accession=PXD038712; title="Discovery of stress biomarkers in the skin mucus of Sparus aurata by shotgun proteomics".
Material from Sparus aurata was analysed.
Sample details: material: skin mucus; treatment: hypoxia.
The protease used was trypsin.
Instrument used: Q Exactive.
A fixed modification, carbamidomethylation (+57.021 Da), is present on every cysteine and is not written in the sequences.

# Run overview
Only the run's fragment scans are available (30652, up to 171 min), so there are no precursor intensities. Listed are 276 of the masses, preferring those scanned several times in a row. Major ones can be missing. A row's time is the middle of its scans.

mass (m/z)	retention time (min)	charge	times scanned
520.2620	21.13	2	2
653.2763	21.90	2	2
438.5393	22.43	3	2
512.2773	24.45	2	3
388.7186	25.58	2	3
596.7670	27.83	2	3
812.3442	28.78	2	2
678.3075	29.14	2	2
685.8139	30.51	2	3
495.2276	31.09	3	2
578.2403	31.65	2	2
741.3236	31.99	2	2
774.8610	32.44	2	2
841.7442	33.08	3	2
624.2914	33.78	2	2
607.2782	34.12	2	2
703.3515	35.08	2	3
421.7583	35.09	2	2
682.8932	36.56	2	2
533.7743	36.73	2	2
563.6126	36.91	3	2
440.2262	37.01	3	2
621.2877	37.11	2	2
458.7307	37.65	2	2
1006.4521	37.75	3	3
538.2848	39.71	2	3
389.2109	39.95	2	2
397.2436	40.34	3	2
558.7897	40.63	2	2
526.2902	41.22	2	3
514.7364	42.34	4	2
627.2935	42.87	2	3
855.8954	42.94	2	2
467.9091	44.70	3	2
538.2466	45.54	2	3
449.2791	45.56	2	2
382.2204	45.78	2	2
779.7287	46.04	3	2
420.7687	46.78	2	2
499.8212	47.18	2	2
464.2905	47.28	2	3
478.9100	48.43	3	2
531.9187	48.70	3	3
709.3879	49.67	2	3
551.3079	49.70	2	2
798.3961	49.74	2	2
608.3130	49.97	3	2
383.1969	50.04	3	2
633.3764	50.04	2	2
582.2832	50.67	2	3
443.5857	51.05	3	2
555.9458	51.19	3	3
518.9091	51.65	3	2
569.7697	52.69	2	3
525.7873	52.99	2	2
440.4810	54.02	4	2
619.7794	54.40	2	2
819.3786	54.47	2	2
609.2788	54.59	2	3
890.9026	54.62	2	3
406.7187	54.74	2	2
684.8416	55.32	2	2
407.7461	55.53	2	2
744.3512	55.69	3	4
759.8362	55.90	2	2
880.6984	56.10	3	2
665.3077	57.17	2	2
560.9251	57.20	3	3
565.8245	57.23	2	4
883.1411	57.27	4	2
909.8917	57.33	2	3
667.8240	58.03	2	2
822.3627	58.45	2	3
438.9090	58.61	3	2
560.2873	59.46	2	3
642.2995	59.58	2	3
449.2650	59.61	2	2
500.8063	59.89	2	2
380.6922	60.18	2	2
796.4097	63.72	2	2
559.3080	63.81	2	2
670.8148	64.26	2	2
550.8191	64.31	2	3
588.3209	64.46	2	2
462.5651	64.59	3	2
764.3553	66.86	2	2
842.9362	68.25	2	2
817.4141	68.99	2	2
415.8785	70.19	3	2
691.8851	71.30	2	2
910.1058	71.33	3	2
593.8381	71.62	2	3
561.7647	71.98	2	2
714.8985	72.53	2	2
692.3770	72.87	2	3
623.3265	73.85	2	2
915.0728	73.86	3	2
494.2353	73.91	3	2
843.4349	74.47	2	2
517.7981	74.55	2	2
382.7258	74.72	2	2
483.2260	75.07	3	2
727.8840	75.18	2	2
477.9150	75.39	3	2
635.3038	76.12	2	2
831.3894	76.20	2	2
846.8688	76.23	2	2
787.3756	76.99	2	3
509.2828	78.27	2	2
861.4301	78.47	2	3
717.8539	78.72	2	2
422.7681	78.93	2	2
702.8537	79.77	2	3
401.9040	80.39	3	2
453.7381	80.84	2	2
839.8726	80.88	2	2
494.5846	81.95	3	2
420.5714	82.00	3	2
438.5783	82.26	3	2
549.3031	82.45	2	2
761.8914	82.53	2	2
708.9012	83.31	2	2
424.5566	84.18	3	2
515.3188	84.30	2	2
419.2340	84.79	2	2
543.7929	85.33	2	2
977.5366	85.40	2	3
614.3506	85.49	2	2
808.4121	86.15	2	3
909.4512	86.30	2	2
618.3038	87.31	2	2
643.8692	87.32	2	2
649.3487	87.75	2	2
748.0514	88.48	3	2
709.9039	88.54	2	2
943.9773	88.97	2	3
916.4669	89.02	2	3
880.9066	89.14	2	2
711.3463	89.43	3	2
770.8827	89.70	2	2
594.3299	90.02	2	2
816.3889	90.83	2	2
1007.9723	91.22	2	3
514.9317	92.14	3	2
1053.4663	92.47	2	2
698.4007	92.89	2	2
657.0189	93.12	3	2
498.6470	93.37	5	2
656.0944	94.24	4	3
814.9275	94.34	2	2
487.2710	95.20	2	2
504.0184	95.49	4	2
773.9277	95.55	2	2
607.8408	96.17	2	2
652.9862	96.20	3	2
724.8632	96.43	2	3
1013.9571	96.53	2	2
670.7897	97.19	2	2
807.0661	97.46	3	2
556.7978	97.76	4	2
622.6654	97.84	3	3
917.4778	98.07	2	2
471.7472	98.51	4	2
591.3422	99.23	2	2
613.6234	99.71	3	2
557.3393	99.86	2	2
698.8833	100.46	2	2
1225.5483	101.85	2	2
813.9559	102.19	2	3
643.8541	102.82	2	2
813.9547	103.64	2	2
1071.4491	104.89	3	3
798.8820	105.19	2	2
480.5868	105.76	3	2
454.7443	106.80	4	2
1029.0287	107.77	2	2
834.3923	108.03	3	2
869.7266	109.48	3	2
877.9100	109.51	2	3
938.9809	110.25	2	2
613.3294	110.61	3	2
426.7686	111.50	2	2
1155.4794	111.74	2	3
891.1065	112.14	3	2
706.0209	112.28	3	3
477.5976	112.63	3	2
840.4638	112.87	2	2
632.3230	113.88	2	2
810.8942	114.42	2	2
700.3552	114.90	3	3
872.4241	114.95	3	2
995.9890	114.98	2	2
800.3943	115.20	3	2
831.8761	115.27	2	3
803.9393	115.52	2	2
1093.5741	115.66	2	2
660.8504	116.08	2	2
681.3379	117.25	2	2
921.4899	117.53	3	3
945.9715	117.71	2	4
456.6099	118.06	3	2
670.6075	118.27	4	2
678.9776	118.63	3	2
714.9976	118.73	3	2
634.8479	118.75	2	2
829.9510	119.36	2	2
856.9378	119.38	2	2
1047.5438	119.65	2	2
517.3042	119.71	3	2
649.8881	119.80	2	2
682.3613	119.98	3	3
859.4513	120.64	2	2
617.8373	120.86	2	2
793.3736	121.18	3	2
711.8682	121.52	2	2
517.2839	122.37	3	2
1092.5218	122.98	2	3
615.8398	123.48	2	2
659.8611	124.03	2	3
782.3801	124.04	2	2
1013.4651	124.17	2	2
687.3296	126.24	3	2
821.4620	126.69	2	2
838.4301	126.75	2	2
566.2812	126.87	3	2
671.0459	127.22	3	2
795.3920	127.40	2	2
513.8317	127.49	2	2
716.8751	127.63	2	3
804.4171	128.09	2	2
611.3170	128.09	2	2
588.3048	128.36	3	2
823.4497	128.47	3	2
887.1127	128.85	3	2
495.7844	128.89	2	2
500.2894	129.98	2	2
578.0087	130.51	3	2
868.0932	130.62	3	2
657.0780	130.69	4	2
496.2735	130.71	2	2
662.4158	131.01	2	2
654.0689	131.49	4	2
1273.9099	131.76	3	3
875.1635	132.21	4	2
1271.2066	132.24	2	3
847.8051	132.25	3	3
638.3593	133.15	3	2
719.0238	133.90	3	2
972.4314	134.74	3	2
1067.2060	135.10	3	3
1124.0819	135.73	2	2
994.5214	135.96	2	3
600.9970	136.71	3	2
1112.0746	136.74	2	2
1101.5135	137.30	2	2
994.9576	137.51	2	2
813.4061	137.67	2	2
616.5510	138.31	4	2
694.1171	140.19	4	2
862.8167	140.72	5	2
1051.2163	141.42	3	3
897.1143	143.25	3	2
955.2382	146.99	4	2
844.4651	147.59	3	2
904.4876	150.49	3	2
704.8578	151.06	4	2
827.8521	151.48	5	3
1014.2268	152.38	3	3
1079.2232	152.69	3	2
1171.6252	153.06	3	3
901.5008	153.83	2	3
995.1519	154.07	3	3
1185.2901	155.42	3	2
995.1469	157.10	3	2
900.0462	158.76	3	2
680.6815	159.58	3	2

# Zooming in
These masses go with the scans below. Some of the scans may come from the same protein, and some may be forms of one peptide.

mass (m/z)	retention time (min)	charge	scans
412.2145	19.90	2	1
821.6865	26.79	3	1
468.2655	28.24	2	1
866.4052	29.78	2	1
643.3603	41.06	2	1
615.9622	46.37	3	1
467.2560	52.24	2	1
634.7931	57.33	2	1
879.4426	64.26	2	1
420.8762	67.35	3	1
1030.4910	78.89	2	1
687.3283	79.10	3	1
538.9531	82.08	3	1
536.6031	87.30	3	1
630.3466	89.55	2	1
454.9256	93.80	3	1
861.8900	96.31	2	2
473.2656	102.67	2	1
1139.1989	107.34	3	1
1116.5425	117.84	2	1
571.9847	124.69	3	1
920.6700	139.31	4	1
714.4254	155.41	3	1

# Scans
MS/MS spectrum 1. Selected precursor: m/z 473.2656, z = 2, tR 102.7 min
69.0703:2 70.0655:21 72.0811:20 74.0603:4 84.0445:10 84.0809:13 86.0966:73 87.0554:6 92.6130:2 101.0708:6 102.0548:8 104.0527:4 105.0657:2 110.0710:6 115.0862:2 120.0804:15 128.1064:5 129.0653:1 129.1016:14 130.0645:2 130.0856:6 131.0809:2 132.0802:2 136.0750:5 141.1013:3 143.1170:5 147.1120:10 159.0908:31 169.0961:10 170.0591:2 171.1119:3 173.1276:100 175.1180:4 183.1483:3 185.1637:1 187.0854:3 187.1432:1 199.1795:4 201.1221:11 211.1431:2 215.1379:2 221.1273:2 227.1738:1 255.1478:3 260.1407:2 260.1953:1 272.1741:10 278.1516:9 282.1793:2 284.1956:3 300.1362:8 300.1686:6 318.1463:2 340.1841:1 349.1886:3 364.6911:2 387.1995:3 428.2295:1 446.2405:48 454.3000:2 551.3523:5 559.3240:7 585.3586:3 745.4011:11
Fragment matches: 147.1120 y1+ +K | 278.1516 y2+ +M | 349.1886 y3+ +A | 446.2405 y4+ +P | 559.3240 y5+ +L | 745.4011 y6+ +W | 201.1221 b2+ +SI | 387.1995 b3+ +W | 129.1016 y1-H2O+ | 130.0856 y1-NH3+ | 260.1407 y2-H2O+ | 428.2295 y4-H2O+ | 364.6911 y6-NH3++ | 173.1276 a2+ | 141.1013 PA-CO internal | 169.0961 PA internal | 183.1483 LP-CO internal | 211.1431 LP internal | 272.1741 IW-CO internal | 282.1793 LPA internal | 300.1362 PAM internal | 300.1686 IW internal | 70.0655 imm(P) | 84.0809 imm(K-NH3) | 86.0966 imm(L/I) | 104.0527 imm(M) | 159.0908 imm(W)
Suggested sequence: SIWLPAMK [99%]
From: AP complex subunit beta (AP1B1, A0A671V489)

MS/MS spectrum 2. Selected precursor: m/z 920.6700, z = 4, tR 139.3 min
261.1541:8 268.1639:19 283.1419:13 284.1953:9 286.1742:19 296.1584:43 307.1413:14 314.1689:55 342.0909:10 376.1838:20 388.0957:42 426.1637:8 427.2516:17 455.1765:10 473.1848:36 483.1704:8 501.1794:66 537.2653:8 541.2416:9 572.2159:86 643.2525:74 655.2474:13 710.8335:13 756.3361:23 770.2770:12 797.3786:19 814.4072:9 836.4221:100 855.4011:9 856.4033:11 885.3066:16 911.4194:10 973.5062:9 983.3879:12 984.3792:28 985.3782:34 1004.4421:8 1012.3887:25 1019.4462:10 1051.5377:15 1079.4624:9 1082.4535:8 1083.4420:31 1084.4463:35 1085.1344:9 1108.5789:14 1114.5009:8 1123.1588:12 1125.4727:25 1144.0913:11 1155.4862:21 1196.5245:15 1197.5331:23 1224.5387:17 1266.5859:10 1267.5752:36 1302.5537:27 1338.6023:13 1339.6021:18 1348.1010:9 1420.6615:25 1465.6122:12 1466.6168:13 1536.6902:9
Fragment matches: 307.1413 y2+ +CK | 541.2416 y4+ +SF | 1012.3887 y8+ | 1125.4727 y9+ +L | 1224.5387 y10+ +V | 1420.6615 y12+ +PV | 710.8335 y12++ | 1267.5752 y21++ | 1085.1344 y27+++ | 314.1689 b3+ +(ac)-ASI | 427.2516 b4+ +L | 296.1584 b3-H2O+ | 286.1742 a3+ | 473.1848 LEDD internal
Suggested sequence: (ac)-ASILEDDLSCPVCHDVYKDPVVLSCSHSFCK [90%]
From: Uncharacterized protein (A0A671UJD5)

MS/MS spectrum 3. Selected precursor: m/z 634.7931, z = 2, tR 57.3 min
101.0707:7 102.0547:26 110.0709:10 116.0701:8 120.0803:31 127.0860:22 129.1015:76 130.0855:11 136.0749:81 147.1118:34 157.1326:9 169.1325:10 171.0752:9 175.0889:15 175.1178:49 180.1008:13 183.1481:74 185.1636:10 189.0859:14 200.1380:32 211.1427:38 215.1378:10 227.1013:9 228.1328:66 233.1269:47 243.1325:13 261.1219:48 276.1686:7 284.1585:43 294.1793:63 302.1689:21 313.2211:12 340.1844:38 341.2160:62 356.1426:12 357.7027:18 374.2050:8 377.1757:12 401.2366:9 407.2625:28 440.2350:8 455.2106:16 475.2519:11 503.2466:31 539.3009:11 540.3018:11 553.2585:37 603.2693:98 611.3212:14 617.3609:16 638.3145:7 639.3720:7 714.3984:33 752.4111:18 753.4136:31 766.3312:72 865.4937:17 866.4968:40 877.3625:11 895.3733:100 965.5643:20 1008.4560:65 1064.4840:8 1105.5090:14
Fragment matches: 175.1178 y1+ +R | 377.1757 y3+ +SD | 603.2693 y5+ +PE | 766.3312 y6+ +Y | 895.3733 y7+ +E | 1008.4560 y8+ +I | 1105.5090 y9+ +P | 553.2585 y9++ | 261.1219 b2+ +YP | 374.2050 b3+ +I | 503.2466 b4+ +E | 877.3625 y7-H2O+ | 233.1269 a2+ | 475.2519 a4+ | 340.1844 PIE internal | 102.0547 imm(E) | 136.0749 imm(Y)
Suggested sequence: YPIEYPESDR [99%]
From: PARP catalytic domain-containing protein (A0A671XHZ7)

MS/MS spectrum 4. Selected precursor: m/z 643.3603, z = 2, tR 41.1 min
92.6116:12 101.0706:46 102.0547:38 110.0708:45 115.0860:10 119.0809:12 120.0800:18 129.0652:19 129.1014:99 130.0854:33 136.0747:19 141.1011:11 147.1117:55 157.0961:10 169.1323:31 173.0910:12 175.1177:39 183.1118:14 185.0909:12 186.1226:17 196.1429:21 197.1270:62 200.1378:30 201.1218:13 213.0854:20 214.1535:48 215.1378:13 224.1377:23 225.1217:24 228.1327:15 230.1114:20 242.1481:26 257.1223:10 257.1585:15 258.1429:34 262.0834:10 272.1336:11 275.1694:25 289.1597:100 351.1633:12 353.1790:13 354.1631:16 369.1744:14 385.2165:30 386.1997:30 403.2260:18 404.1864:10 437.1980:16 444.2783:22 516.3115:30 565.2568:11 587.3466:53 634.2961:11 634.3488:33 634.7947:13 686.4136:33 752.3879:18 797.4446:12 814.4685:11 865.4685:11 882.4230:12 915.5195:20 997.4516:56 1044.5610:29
Fragment matches: 147.1117 y1+ +K | 275.1694 y2+ +Q | 403.2260 y3+ +Q | 516.3115 y4+ +L | 587.3466 y5+ +A | 686.4136 y6+ +V | 814.4685 y7+ +Q | 915.5195 y8+ +T | 1044.5610 y9+ +E | 242.1481 b2+ +QL | 129.1014 y1-H2O+ | 130.0854 y1-NH3+ | 257.1585 y2-H2O+ | 258.1429 y2-NH3+ | 385.2165 y3-H2O+ | 386.1997 y3-NH3+ | 797.4446 y7-NH3+ | 224.1377 b2-H2O+ | 225.1217 b2-NH3+ | 353.1790 b3-H2O+ | 354.1631 b3-NH3+ | 752.3879 b7-H2O+ | 865.4685 b8-H2O+ | 101.0706 a1+ | 214.1535 a2+ | 634.3488 precursor-H2O++ | 102.0547 imm(E)
Suggested sequence: QLETQVALQQK [99%]
From: Nucleoprotein TPR (TPR, A0A671WEL1)

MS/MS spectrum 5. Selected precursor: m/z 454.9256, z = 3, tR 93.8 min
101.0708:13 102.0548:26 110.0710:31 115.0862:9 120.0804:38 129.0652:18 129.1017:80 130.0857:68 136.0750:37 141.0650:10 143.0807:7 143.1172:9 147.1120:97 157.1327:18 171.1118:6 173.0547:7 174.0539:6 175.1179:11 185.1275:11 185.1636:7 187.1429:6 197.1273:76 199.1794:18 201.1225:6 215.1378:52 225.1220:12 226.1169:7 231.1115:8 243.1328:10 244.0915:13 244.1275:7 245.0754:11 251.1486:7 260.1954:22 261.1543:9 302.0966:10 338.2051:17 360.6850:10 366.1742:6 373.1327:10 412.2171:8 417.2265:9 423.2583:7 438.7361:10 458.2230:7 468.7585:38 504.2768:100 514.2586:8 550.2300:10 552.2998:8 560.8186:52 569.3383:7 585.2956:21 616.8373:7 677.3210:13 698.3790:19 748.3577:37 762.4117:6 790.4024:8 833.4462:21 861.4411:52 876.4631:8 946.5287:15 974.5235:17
Fragment matches: 147.1120 y1+ +K | 260.1954 y2+ +L | 423.2583 y3+ +Y | 552.2998 y4+ +E | 412.2171 y6++ +RD | 468.7585 y7++ +L | 504.2768 y8++ +A | 560.8186 y9++ +L | 243.1328 b2+ +EL | 129.1017 y1-H2O+ | 130.0857 y1-NH3+ | 225.1220 b2-H2O+ | 338.2051 b3-H2O+ | 102.0548 a1+ | 215.1378 a2+ | 157.1327 LA-CO internal | 185.1275 LA internal | 245.0754 DE internal | 514.2586 LRDE internal | 136.0750 imm(Y)
Suggested sequence: ELLALRDEYLK [99%]
From: Myotubularin (MTM1, A0A671WI66)

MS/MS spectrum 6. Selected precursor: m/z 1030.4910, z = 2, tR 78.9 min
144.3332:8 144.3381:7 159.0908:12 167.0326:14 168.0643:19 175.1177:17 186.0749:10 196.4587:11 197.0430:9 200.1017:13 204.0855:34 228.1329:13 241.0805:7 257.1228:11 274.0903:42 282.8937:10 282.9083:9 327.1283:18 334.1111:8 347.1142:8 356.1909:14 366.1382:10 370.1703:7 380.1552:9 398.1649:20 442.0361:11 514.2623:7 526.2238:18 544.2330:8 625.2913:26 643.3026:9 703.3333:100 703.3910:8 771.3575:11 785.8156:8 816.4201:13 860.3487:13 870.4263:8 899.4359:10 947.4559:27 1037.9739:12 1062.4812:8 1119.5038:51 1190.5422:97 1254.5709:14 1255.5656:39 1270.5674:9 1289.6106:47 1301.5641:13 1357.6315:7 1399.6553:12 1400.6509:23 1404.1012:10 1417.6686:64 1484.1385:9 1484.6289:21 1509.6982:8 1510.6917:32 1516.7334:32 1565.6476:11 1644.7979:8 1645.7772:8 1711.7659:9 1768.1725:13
Fragment matches: 175.1177 y1+ +R | 703.3333 y6+ | 816.4201 y7+ +L | 947.4559 y8+ +M | 1062.4812 y9+ +D | 1119.5038 y10+ +G | 1190.5422 y11+ +A | 1289.6106 y12+ +V | 1417.6686 y13+ +Q | 1516.7334 y14+ +V | 1644.7979 y15+ +Q | 544.2330 b6+ | 643.3026 b7+ +V | 771.3575 b8+ +Q | 870.4263 b9+ +V | 1357.6315 b14+ | 1399.6553 y13-H2O+ | 1400.6509 y13-NH3+ | 327.1283 b4-H2O+ | 398.1649 b5-H2O+ | 526.2238 b6-H2O+ | 625.2913 b7-H2O+ | 200.1017 AQ internal | 228.1329 QV internal | 257.1228 GAQ internal | 356.1909 QVQ internal
Suggested sequence: ESAGAQVQVAGDMLPNSTER [99%]
From: Poly(rC) binding protein 2 (LOC115584729, A0A671WDK8)

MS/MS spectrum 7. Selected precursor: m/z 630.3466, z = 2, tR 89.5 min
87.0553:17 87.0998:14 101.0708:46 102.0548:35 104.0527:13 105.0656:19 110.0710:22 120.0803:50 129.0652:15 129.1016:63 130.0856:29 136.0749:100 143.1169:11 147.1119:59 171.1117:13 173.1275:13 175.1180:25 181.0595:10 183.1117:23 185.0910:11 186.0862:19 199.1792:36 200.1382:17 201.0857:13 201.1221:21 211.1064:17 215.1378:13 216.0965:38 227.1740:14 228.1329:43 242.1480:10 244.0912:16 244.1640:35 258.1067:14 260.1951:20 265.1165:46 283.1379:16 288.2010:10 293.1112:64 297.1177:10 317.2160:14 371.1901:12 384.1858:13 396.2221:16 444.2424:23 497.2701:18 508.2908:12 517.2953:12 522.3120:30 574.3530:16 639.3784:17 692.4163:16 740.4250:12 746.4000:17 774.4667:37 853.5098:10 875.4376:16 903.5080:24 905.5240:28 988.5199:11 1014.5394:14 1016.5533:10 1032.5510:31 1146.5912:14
Fragment matches: 147.1119 y1+ +K | 260.1951 y2+ +L | 574.3530 y5+ +NSI | 774.4667 y7+ +SL | 903.5080 y8+ +E | 1032.5510 y9+ +E | 1146.5912 y10+ +N | 228.1329 b2+ +IN | 129.1016 y1-H2O+ | 130.0856 y1-NH3+ | 1014.5394 y9-H2O+ | 211.1064 b2-NH3+ | 200.1382 a2+ | 87.0553 imm(N) | 102.0548 imm(E)
Suggested sequence: INEESLNSILK [99%]
From: Abraxas 2, BRISC complex subunit (ABRAXAS2, A0A671TRD2)
Further peaks fit a co-eluting peptide: SQAEGLGQQLETQAEGIK [z=3] - 216.0965 b2+ | 317.2160 y3+ | 517.2953 y5+ | 746.4000 y7+ | 875.4376 y8+ | 988.5199 y9+

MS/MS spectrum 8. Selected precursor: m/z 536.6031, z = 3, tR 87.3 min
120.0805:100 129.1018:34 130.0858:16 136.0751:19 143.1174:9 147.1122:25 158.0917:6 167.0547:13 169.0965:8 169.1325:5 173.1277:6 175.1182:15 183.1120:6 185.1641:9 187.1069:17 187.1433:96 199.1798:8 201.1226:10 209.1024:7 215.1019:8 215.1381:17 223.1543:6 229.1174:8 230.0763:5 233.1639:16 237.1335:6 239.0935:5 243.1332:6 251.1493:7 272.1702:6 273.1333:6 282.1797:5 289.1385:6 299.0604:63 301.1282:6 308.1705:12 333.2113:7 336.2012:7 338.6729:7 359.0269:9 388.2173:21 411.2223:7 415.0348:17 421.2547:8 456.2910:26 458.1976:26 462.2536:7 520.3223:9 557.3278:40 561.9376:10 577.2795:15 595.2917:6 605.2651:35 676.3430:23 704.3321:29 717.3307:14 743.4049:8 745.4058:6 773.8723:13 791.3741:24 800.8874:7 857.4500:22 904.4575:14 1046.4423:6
Fragment matches: 147.1122 y1+ +K | 333.2113 y3+ +SV | 462.2536 y4+ +E | 577.2795 y5+ +D | 676.3430 y6+ +V | 791.3741 y7+ +D | 904.4575 y8+ +L | 458.1976 b4+ | 605.2651 b5+ +F | 704.3321 b6+ +V | 129.1018 y1-H2O+ | 130.0858 y1-NH3+ | 120.0805 imm(F)
Suggested sequence: GREDFVLDVDESVK [99%]
From: Serine peptidase inhibitor, Kunitz type 1 a (spint1a, A0A671XD07)

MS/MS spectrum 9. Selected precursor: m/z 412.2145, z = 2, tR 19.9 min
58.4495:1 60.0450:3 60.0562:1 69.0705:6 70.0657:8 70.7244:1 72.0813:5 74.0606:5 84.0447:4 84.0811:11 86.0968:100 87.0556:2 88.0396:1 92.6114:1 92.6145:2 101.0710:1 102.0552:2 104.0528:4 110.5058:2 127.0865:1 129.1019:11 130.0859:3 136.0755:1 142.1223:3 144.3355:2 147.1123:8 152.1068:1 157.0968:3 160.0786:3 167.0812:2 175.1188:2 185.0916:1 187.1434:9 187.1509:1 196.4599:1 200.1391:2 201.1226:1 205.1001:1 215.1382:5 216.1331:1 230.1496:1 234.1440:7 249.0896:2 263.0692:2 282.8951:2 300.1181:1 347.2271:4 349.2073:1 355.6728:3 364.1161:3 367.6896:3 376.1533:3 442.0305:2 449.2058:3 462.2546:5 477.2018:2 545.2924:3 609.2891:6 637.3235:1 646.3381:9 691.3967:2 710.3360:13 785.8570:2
Fragment matches: 147.1123 y1+ +K | 234.1440 y2+ +S | 347.2271 y3+ +I | 462.2546 y4+ +D | 609.2891 y5+ +M(ox) | 710.3360 y6+ +T | 355.6728 y6++ | 215.1382 b2+ +IT | 477.2018 b4+ +M(ox)D | 129.1019 y1-H2O+ | 130.0859 y1-NH3+ | 216.1331 y2-H2O+ | 545.2924 y5-CH4SO+ | 646.3381 y6-CH4SO+ | 187.1434 a2+ | 449.2058 a4+ | 201.1226 IS internal | 249.0896 TM(ox) internal | 263.0692 M(ox)D internal | 364.1161 TM(ox)D internal | 376.1533 M(ox)DI internal | 60.0450 imm(S) | 74.0606 imm(T) | 84.0811 imm(K-NH3) | 86.0968 imm(L/I) | 88.0396 imm(D) | 104.0528 imm(M)
Suggested sequence: ITM(ox)DISK [99%]
From: Galectin (LOC115597236, A0A671TPT3)

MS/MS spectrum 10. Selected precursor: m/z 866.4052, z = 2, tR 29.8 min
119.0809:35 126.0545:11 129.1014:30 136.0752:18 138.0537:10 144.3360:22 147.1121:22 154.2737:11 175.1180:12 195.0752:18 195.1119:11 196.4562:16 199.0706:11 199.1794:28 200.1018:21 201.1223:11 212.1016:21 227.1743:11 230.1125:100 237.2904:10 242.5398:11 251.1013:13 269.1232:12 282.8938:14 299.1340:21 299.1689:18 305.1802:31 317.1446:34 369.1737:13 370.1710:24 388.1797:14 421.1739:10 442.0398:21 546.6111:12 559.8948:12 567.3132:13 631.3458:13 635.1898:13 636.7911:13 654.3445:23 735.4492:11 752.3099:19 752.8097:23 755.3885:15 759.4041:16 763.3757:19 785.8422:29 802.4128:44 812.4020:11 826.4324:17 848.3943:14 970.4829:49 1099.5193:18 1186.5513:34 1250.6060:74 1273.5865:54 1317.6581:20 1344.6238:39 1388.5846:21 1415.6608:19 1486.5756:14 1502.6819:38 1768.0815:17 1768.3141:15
Fragment matches: 147.1121 y1+ +K | 305.1802 y3+ +AS | 567.3132 y5+ +YV | 654.3445 y6+ +S | 755.3885 y7+ +T | 826.4324 y8+ +A | 970.4829 y10+ +GS | 1099.5193 y11+ +E | 1186.5513 y12+ +S | 1273.5865 y13+ +S | 1344.6238 y14+ +A | 1415.6608 y15+ +A | 1502.6819 y16+ +S | 230.1125 b2+ +TQ | 317.1446 b3+ +S | 388.1797 b4+ +A | 129.1014 y1-H2O+ | 212.1016 b2-H2O+ | 299.1340 b3-H2O+ | 370.1710 b4-H2O+ | 251.1013 SY internal | 136.0752 imm(Y)
Suggested sequence: TQSAASSEGSATSYVASK [99%]
From: Oligophrenin 1 (OPHN1, A0A671WTV3)

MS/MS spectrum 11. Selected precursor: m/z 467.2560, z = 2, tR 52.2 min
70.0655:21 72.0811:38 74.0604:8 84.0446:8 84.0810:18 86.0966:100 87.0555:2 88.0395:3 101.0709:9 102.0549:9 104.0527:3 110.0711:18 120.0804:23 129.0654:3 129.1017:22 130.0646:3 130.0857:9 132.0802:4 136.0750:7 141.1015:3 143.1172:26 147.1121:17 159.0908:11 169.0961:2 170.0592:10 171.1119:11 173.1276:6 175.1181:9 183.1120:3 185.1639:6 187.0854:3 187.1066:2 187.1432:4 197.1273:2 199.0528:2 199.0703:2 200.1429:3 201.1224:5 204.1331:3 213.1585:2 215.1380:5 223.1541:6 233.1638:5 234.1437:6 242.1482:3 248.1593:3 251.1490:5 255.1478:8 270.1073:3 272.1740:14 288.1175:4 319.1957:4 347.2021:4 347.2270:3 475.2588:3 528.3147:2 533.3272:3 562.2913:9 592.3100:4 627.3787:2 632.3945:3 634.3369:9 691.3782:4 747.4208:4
Fragment matches: 147.1121 y1+ +K | 234.1437 y2+ +S | 347.2270 y3+ +I | 634.3369 y6+ +ASE | 747.4208 y7+ +I | 129.1017 y1-H2O+ | 130.0857 y1-NH3+ | 272.1740 a2+ | 270.1073 ASE-H2O internal | 288.1175 ASE internal | 84.0446 imm(E-H2O) | 84.0810 imm(K-NH3) | 86.0966 imm(L/I) | 102.0549 imm(E) | 159.0908 imm(W)
Suggested sequence: WIASEISK [99%]
From: Prostamide/prostaglandin F synthase (prxl2b, A0A671W319)

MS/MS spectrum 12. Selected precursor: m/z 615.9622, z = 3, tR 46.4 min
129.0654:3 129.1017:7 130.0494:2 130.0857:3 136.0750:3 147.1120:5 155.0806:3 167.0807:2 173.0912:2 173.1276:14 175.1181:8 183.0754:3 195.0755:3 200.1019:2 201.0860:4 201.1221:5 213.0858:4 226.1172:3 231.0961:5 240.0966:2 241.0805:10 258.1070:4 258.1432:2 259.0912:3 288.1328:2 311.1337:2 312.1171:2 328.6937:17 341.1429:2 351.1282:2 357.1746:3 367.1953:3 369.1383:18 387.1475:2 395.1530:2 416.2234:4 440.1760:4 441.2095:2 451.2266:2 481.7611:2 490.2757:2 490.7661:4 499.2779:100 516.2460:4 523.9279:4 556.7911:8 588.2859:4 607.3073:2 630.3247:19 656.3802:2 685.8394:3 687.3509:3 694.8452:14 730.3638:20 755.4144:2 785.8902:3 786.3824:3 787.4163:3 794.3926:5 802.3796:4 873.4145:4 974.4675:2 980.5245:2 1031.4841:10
Fragment matches: 175.1181 y1+ +R | 416.2234 y4+ +PGS | 499.2779 y9++ | 556.7911 y10++ +D | 630.3247 y11++ +F | 694.8452 y12++ +E | 730.3638 y13++ +A | 794.3926 y14++ +Q | 259.0912 b2+ +EE | 387.1475 b3+ +Q | 200.1019 y4-NH3++ | 755.4144 y7-NH3+ | 980.5245 y9-NH3+ | 490.2757 y9-H2O++ | 490.7661 y9-NH3++ | 685.8394 y12-H2O++ | 241.0805 b2-H2O+ | 369.1383 b3-H2O+ | 440.1760 b4-H2O+ | 231.0961 a2+ | 155.0806 PG internal | 173.0912 AE-CO internal | 173.1276 TV-CO internal | 183.0754 AE-H2O internal | 201.0860 AE internal | 201.1221 TV internal | 213.0858 DP internal | 226.1172 PQ internal | 240.0966 EQ-H2O internal | 258.1070 EQ internal | 341.1429 DPQ internal
Suggested sequence: EEQAEFDPQTVRPGSR [99%]
From: ubiquitinyl hydrolase 1 (USP9X, A0A671XWB2)

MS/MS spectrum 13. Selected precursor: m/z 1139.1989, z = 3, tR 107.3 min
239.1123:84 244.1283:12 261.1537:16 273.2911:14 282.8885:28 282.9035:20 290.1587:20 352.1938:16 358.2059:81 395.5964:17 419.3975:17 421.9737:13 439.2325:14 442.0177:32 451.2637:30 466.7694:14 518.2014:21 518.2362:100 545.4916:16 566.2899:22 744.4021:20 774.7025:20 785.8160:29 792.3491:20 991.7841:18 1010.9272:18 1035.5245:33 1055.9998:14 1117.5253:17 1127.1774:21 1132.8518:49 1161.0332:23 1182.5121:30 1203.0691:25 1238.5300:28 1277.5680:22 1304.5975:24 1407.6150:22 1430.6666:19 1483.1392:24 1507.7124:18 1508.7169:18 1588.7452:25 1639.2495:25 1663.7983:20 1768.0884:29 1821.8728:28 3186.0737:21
Fragment matches: no ion series assigned
Suggested sequence: none found
A peptide near this m/z would explain some peaks: HTIVDENSNGNGPAWASGVNKDDYQLICPNK [z=3] - 239.1123 b2+ | 261.1537 y2+ | 358.2059 y3+ | 451.2637 b4+ | 518.2362 y4+ | 566.2899 b5+ | 744.4021 y6+ | 1035.5245 y8+ | 1507.7124 y12+ | 1821.8728 y16+

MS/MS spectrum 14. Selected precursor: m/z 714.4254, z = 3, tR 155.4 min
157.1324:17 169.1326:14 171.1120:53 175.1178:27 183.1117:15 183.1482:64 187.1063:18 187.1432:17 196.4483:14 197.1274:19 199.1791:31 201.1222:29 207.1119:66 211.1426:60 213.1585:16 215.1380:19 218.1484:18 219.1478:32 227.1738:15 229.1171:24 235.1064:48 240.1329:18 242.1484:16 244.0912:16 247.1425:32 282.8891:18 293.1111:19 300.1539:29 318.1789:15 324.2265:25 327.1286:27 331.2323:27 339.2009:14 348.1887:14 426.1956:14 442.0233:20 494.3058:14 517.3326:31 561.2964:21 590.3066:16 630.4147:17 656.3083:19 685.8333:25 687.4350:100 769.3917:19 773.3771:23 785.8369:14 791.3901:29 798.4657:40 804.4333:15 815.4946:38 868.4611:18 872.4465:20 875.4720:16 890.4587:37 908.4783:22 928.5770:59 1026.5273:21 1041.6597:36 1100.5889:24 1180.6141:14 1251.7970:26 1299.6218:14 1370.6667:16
Fragment matches: 218.1484 y2+ +AK | 331.2323 y3+ +L | 517.3326 y5+ +SV | 630.4147 y6+ +L | 687.4350 y7+ +G | 815.4946 y8+ +Q | 928.5770 y9+ +L | 1041.6597 y10+ +L | 1251.7970 y12+ +PI | 235.1064 b2+ +AY | 348.1887 b3+ +L | 791.3901 b7+ | 890.4587 b8+ +V | 1100.5889 b10+ +PI | 201.1222 y2-NH3+ | 798.4657 y8-NH3+ | 773.3771 b7-H2O+ | 872.4465 b8-H2O+ | 207.1119 a2+ | 169.1326 VP-CO internal | 171.1120 GL internal | 183.1482 PI-CO internal | 187.1063 SV internal | 197.1274 VP internal | 199.1791 IL-CO internal | 211.1426 PI internal | 213.1585 VL internal | 227.1738 IL internal | 229.1171 LD internal | 242.1484 LQ internal | 244.0912 DQ internal | 324.2265 PIL internal
Suggested sequence: AYLDQTVVPILLQGLSVLAK [99%]
From: Protein dpy-30 homolog (DPY30, A0A671VKJ4)

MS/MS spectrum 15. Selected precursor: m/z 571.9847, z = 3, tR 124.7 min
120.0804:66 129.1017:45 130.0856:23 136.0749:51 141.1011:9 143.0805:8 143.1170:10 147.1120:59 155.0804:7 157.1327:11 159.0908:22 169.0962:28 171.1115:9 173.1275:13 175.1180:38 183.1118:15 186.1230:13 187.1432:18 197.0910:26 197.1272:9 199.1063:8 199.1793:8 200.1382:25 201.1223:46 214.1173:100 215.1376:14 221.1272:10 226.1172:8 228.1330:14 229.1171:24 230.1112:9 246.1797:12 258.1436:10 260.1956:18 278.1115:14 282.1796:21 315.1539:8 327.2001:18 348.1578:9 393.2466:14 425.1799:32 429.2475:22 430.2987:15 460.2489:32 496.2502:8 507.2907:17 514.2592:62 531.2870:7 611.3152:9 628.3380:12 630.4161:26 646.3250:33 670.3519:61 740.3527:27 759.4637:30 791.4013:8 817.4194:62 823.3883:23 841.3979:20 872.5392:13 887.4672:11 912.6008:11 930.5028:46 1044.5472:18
Fragment matches: no ion series assigned
Suggested sequence: unidentified

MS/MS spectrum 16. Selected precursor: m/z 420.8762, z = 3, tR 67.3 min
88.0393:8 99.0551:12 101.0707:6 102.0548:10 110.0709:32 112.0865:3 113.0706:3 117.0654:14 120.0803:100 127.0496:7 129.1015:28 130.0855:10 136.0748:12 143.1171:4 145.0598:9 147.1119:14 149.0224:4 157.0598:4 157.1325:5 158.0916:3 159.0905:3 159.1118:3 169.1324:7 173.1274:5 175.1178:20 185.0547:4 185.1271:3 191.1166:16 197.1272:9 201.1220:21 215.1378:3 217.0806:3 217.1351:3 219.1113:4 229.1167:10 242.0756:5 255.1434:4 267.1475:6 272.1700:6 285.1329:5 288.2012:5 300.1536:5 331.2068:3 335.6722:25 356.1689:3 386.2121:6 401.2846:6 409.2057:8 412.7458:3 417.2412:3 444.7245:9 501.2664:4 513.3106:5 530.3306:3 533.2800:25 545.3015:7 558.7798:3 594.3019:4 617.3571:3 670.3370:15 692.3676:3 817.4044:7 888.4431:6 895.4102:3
Fragment matches: 175.1178 y1+ +R | 272.1700 y2+ +P | 386.2121 y3+ +N | 533.2800 y4+ +F | 670.3370 y5+ +H | 335.6722 y5++ | 817.4044 y6+ +F | 409.2057 y6++ | 888.4431 y7+ +A | 444.7245 y7++ | 501.2664 y8++ +I | 558.7798 y9++ +D | 145.0598 b2+ +GS | 158.0916 y1-NH3+ | 255.1434 y2-NH3+ | 127.0496 b2-H2O+ | 242.0756 b3-H2O+ | 117.0654 a2+ | 157.1325 IA-CO internal | 185.1271 IA internal | 191.1166 AF-CO internal | 201.1220 DI-CO internal | 219.1113 AF internal | 229.1167 DI internal | 285.1329 FH internal | 300.1536 DIA internal | 356.1689 AFH internal | 88.0393 imm(D) | 110.0709 imm(H) | 112.0865 imm(R-NH3) | 120.0803 imm(F)
Suggested sequence: GSDIAFHFNPR [99%]
From: Galectin (LOC115597236, A0A671TPT3)

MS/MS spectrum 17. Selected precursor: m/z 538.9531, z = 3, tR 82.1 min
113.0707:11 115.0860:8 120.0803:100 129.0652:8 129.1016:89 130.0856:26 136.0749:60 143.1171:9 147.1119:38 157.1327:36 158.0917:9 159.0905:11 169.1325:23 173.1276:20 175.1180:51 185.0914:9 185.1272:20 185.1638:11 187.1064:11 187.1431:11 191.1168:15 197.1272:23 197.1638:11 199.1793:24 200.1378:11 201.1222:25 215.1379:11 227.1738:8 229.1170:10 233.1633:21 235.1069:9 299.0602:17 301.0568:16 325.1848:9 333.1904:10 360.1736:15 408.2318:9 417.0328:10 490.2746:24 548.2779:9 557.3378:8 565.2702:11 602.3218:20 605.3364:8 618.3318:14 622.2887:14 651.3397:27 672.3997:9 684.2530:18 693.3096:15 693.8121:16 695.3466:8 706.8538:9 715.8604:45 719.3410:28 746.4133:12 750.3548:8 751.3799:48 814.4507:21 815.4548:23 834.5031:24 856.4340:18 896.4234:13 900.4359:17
Fragment matches: 175.1180 y1+ +R | 602.3218 y5+ | 651.3397 y11++ | 715.8604 y12++ +E | 751.3799 y13++ +A | 185.1272 b2+ +LA | 900.4359 b8+ | 158.0917 y1-NH3+ | 706.8538 y12-H2O++ | 157.1327 a2+
Suggested sequence: LAETRAEELAENLR [90%]
From: Nucleoprotein TPR (TPR, A0A671WEL1)

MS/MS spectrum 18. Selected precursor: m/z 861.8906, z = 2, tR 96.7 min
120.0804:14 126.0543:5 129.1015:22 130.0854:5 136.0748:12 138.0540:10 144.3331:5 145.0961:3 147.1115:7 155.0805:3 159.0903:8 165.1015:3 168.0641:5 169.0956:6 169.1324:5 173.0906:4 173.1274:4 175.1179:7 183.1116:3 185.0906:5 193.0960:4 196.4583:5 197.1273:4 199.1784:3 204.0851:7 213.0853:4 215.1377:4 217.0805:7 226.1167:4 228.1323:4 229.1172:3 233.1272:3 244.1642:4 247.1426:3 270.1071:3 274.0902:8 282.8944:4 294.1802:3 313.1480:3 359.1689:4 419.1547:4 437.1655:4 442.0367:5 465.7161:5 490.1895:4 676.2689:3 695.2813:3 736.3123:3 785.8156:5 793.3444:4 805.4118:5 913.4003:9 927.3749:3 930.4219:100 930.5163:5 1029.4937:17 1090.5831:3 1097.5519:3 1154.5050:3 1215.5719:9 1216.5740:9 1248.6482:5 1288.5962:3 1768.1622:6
Fragment matches: 175.1179 y1+ +R | 736.3123 y6+ | 930.4219 y8+ +PP | 465.7161 y8++ | 1029.4937 y9+ +V | 1215.5719 y10+ +W | 437.1655 b4+ | 793.3444 b7+ +AWV | 913.4003 y8-NH3+ | 419.1547 b4-H2O+ | 490.1895 b5-H2O+ | 676.2689 b6-H2O+ | 193.0960 a2+ | 145.0961 TA-CO internal | 155.0805 TA-H2O internal | 169.1324 VP-CO internal | 173.0906 TA internal | 197.1273 VP internal | 217.0805 DT internal | 294.1802 VPP internal | 359.1689 TAW internal | 136.0748 imm(Y) | 159.0903 imm(W) | 1216.5740 y10+ 13C
Suggested sequence: GYDTAWVPPNCGMVR [90%]
From: PARP catalytic domain-containing protein (A0A671XHZ7)

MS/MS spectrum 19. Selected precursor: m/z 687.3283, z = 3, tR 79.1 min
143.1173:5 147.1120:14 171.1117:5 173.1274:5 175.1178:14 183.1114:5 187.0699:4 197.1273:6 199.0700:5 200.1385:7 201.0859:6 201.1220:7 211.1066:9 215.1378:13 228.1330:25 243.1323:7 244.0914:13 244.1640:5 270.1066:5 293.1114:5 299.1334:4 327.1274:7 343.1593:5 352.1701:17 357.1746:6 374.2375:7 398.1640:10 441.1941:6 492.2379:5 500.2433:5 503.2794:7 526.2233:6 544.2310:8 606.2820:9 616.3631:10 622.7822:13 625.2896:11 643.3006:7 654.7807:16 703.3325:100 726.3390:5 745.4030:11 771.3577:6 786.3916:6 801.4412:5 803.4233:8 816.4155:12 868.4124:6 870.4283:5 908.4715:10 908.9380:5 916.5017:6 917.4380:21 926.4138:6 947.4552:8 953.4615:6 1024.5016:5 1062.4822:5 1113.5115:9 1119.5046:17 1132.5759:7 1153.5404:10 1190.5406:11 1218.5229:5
The same neutral mass as scan 6, in a different charge state and at about the same time. Shared peaks include scan 6's b9+, y1+, y6+, y7+, y8+, y9+, y10+ and y11+.
Fragment matches: 175.1178 y1+ +R | 492.2379 y4+ +STE | 606.2820 y5+ +N | 703.3325 y6+ +P | 352.1701 y6++ | 816.4155 y7+ +L | 947.4552 y8+ +M | 1062.4822 y9+ +D | 1119.5046 y10+ +G | 1190.5406 y11+ +A | 544.2310 b6+ | 643.3006 b7+ +V | 771.3577 b8+ +Q | 870.4283 b9+ +V | 1113.5115 b12+ +AGD | 199.0700 b2-H2O+ | 270.1066 b3-H2O+ | 327.1274 b4-H2O+ | 398.1640 b5-H2O+ | 526.2233 b6-H2O+ | 625.2896 b7-H2O+ | 143.1173 VA-CO internal | 171.1117 VA internal | 200.1385 QV-CO internal | 228.1330 QV internal | 244.0914 AGD internal | 299.1334 PNS internal | 343.1593 VAGD internal
Suggested sequence: ESAGAQVQVAGDMLPNSTER [99%]
From: Poly(rC) binding protein 2 (LOC115584729, A0A671WDK8)

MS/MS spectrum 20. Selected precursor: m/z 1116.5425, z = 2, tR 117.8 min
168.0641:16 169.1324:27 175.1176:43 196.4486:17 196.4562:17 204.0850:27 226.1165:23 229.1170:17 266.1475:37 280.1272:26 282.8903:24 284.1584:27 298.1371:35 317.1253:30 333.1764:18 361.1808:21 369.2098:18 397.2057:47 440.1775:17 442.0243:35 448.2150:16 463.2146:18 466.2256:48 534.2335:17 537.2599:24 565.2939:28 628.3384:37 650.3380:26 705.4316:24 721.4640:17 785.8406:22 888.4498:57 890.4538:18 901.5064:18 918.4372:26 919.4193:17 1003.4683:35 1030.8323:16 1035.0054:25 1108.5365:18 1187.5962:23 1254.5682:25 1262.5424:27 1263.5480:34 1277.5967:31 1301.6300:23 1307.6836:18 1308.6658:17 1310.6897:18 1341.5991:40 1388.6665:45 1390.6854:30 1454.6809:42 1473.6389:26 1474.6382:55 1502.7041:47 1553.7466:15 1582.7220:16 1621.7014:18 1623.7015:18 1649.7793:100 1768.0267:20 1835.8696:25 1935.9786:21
Fragment matches: 175.1176 y1+ +R | 537.2599 y5+ | 650.3380 y6+ +I | 888.4498 y8+ +TH | 1003.4683 y9+ +D | 1187.5962 y11+ +AL | 1301.6300 y12+ +N | 1388.6665 y13+ +S | 1502.7041 y14+ +N | 1649.7793 y15+ +F | 1835.8696 y17+ +SV | 918.4372 y17++ | 298.1371 b3+ +(ac)-ASP | 397.2057 b4+ +V | 1582.7220 b15+ | 280.1272 b3-H2O+ | 466.2256 b5-H2O+ | 565.2939 b6-H2O+ | 369.2098 a4+ | 266.1475 SPV-H2O internal | 284.1584 SPV internal | 361.1808 VFN internal | 448.2150 SVFN internal
Suggested sequence: (ac)-ASPVSVFNSNALDTHISSTSR [90%]
From: Myotubularin (MTM1, A0A671WI66)

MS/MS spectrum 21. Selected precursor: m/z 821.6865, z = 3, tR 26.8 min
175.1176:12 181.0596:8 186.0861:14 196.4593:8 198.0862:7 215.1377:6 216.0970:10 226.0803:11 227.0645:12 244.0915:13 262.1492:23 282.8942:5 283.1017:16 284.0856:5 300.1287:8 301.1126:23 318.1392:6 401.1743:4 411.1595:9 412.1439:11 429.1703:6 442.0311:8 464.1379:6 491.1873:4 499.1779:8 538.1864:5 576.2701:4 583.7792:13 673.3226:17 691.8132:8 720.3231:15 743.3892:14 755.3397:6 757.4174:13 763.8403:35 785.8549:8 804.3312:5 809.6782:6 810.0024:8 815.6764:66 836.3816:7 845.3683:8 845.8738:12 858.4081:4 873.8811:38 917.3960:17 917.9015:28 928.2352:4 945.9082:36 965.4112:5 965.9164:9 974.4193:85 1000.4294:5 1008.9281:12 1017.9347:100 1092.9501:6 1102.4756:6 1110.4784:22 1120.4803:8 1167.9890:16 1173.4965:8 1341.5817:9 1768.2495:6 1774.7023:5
Fragment matches: 175.1176 y1+ +R | 262.1492 y2+ +S | 576.2701 y6+ | 673.3226 y7+ +P | 836.3816 y8+ +Y | 583.7792 y11++ +SSR | 691.8132 y13++ +SE | 720.3231 y14++ +G | 763.8403 y15++ +S | 845.3683 y16++ +Y | 873.8811 y17++ +G | 917.3960 y18++ +S | 945.9082 y19++ +G | 974.4193 y20++ +G | 1017.9347 y21++ +S | 1110.4784 y23++ +GQ | 1167.9890 y24++ +D | 244.0915 b2+ +QD | 301.1126 b3+ +G | 429.1703 b4+ +Q | 965.4112 y20-H2O++ | 1008.9281 y21-H2O++ | 226.0803 b2-H2O+ | 227.0645 b2-NH3+ | 283.1017 b3-H2O+ | 284.0856 b3-NH3+ | 411.1595 b4-H2O+ | 412.1439 b4-NH3+ | 499.1779 b5-NH3+ | 216.0970 a2+ | 401.1743 a4+ | 815.6764 precursor-H2O+++ | 186.0861 GQ internal | 845.8738 y16++ 13C | 917.9015 y18++ 13C | 965.9164 y20-H2O++ 13C
Suggested sequence: QDGQSGGSGYSGSESSRYPGGAESR [99%]
From: EWS RNA-binding protein 1b (ewsr1b, A0A671V4D0)

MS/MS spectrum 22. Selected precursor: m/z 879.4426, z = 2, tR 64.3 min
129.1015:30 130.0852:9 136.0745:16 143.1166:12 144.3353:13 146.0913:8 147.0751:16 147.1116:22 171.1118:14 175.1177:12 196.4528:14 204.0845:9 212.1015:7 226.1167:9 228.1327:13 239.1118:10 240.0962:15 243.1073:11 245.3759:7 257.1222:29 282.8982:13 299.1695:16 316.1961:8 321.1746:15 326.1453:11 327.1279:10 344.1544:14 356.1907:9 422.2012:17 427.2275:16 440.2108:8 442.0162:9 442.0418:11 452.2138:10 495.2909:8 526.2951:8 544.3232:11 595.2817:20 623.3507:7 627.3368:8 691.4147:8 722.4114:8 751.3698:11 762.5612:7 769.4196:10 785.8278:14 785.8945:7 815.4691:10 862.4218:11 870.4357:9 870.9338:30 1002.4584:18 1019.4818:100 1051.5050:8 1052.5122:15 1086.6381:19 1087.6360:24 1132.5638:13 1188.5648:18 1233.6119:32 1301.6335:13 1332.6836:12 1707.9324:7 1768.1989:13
Fragment matches: 147.1116 y1+ +K | 321.1746 y3+ +SS | 452.2138 y4+ +M | 1051.5050 y9+ | 1188.5648 y10+ +H | 1301.6335 y11+ +L | 243.1073 b2+ +QN | 344.1544 b3+ +T | 129.1015 y1-H2O+ | 130.0852 y1-NH3+ | 326.1453 b3-H2O+ | 327.1279 b3-NH3+ | 440.2108 b4-NH3+ | 870.4357 precursor-H2O++ | 870.9338 precursor-NH3++
Suggested sequence: QNTLLHEQIQTMSSK [99%]
From: Nucleoprotein TPR (TPR, A0A671WEL1)

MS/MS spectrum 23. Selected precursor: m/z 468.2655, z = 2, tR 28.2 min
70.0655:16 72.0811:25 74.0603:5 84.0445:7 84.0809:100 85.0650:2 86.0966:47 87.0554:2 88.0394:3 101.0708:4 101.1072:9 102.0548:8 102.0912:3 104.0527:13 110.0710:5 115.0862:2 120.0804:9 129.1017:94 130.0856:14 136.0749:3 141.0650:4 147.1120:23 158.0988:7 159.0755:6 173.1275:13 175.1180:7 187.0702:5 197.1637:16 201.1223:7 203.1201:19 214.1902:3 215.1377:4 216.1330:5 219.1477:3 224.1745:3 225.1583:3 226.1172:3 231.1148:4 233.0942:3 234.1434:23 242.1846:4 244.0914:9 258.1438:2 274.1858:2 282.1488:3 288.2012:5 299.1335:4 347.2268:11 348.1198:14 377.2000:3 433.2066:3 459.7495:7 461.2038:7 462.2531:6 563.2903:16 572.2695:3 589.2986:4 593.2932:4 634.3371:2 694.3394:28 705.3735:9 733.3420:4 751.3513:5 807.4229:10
Against scan 9, the neutral mass is about 112.10 Da heavier. Shared peaks include scan 9's y1+, y2+, y3+ and y4+. Moved by the same mass: that scan's b4+ to 589.2986 (b5+ here).
Fragment matches: 147.1120 y1+ +K | 234.1434 y2+ +S | 347.2268 y3+ +I | 462.2531 y4+ +D | 593.2932 y5+ +M | 694.3394 y6+ +T | 807.4229 y7+ +I | 242.1846 b2+ +KI | 589.2986 b5+ +TMD | 129.1017 y1-H2O+ | 130.0856 y1-NH3+ | 216.1330 y2-H2O+ | 224.1745 b2-H2O+ | 225.1583 b2-NH3+ | 572.2695 b5-NH3+ | 101.1072 a1+ | 214.1902 a2+ | 459.7495 precursor-NH3++ | 348.1198 TMD internal | 461.2038 ITMD internal | 74.0603 imm(T) | 84.0809 imm(K-NH3) | 86.0966 imm(L/I) | 88.0394 imm(D) | 104.0527 imm(M)
Suggested sequence: KITMDISK [99%]
From: Galectin (LOC115597236, A0A671TPT3)

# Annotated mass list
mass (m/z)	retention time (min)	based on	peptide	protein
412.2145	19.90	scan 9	ITM(ox)DISK	Galectin (A0A671TPT3)
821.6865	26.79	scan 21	QDGQSGGSGYSGSESSRYPGGAESR	ewsr1b
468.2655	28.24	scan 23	KITMDISK	Galectin (A0A671TPT3)
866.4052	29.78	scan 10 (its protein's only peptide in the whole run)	TQSAASSEGSATSYVASK	OPHN1 (rests on one peptide)
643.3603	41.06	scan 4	QLETQVALQQK	TPR
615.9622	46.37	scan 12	EEQAEFDPQTVRPGSR	USP9X
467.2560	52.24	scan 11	WIASEISK	prxl2b
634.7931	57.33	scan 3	YPIEYPESDR	PARP catalytic domain-containing protein (A0A671XHZ7)
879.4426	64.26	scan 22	QNTLLHEQIQTMSSK	TPR
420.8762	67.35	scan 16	GSDIAFHFNPR	Galectin (A0A671TPT3)
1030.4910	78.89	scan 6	ESAGAQVQVAGDMLPNSTER	Poly(rC) binding protein 2 (A0A671WDK8)
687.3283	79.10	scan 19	ESAGAQVQVAGDMLPNSTER	Poly(rC) binding protein 2 (A0A671WDK8)
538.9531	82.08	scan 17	LAETRAEELAENLR	TPR
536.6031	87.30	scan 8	GREDFVLDVDESVK	spint1a
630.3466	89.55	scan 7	INEESLNSILK	ABRAXAS2
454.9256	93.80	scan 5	ELLALRDEYLK	MTM1
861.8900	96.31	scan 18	GYDTAWVPPNCGMVR	PARP catalytic domain-containing protein (A0A671XHZ7)
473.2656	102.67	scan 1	SIWLPAMK	AP1B1
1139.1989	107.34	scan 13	no label	-
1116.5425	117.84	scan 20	(ac)-ASPVSVFNSNALDTHISSTSR	MTM1
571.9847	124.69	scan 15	no label	-
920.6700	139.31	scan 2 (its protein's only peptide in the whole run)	(ac)-ASILEDDLSCPVCHDVYKDPVVLSCSHSFCK	Uncharacterized protein (A0A671UJD5) (rests on one peptide)
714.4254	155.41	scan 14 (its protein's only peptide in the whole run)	AYLDQTVVPILLQGLSVLAK	DPY30 (rests on one peptide)

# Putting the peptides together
- Scans 3 and 18: 2 peptides of PARP catalytic domain-containing protein (A0A671XHZ7). These scans cover residues 73-82 and 112-126 of its 168 residues.
- Scans 4, 17 and 22: 3 peptides of Nucleoprotein TPR (TPR, A0A671WEL1). These scans cover residues 892-902, 957-970 and 1169-1183 of its 2144 residues.
- Scans 5 and 20: 2 peptides of Myotubularin (MTM1, A0A671WI66). These scans cover residues 2-22 and 554-564 of its 607 residues.
- Scans 9, 16 and 23: 3 peptides of Galectin (LOC115597236, A0A671TPT3). These scans cover residues 176-194 of its 334 residues.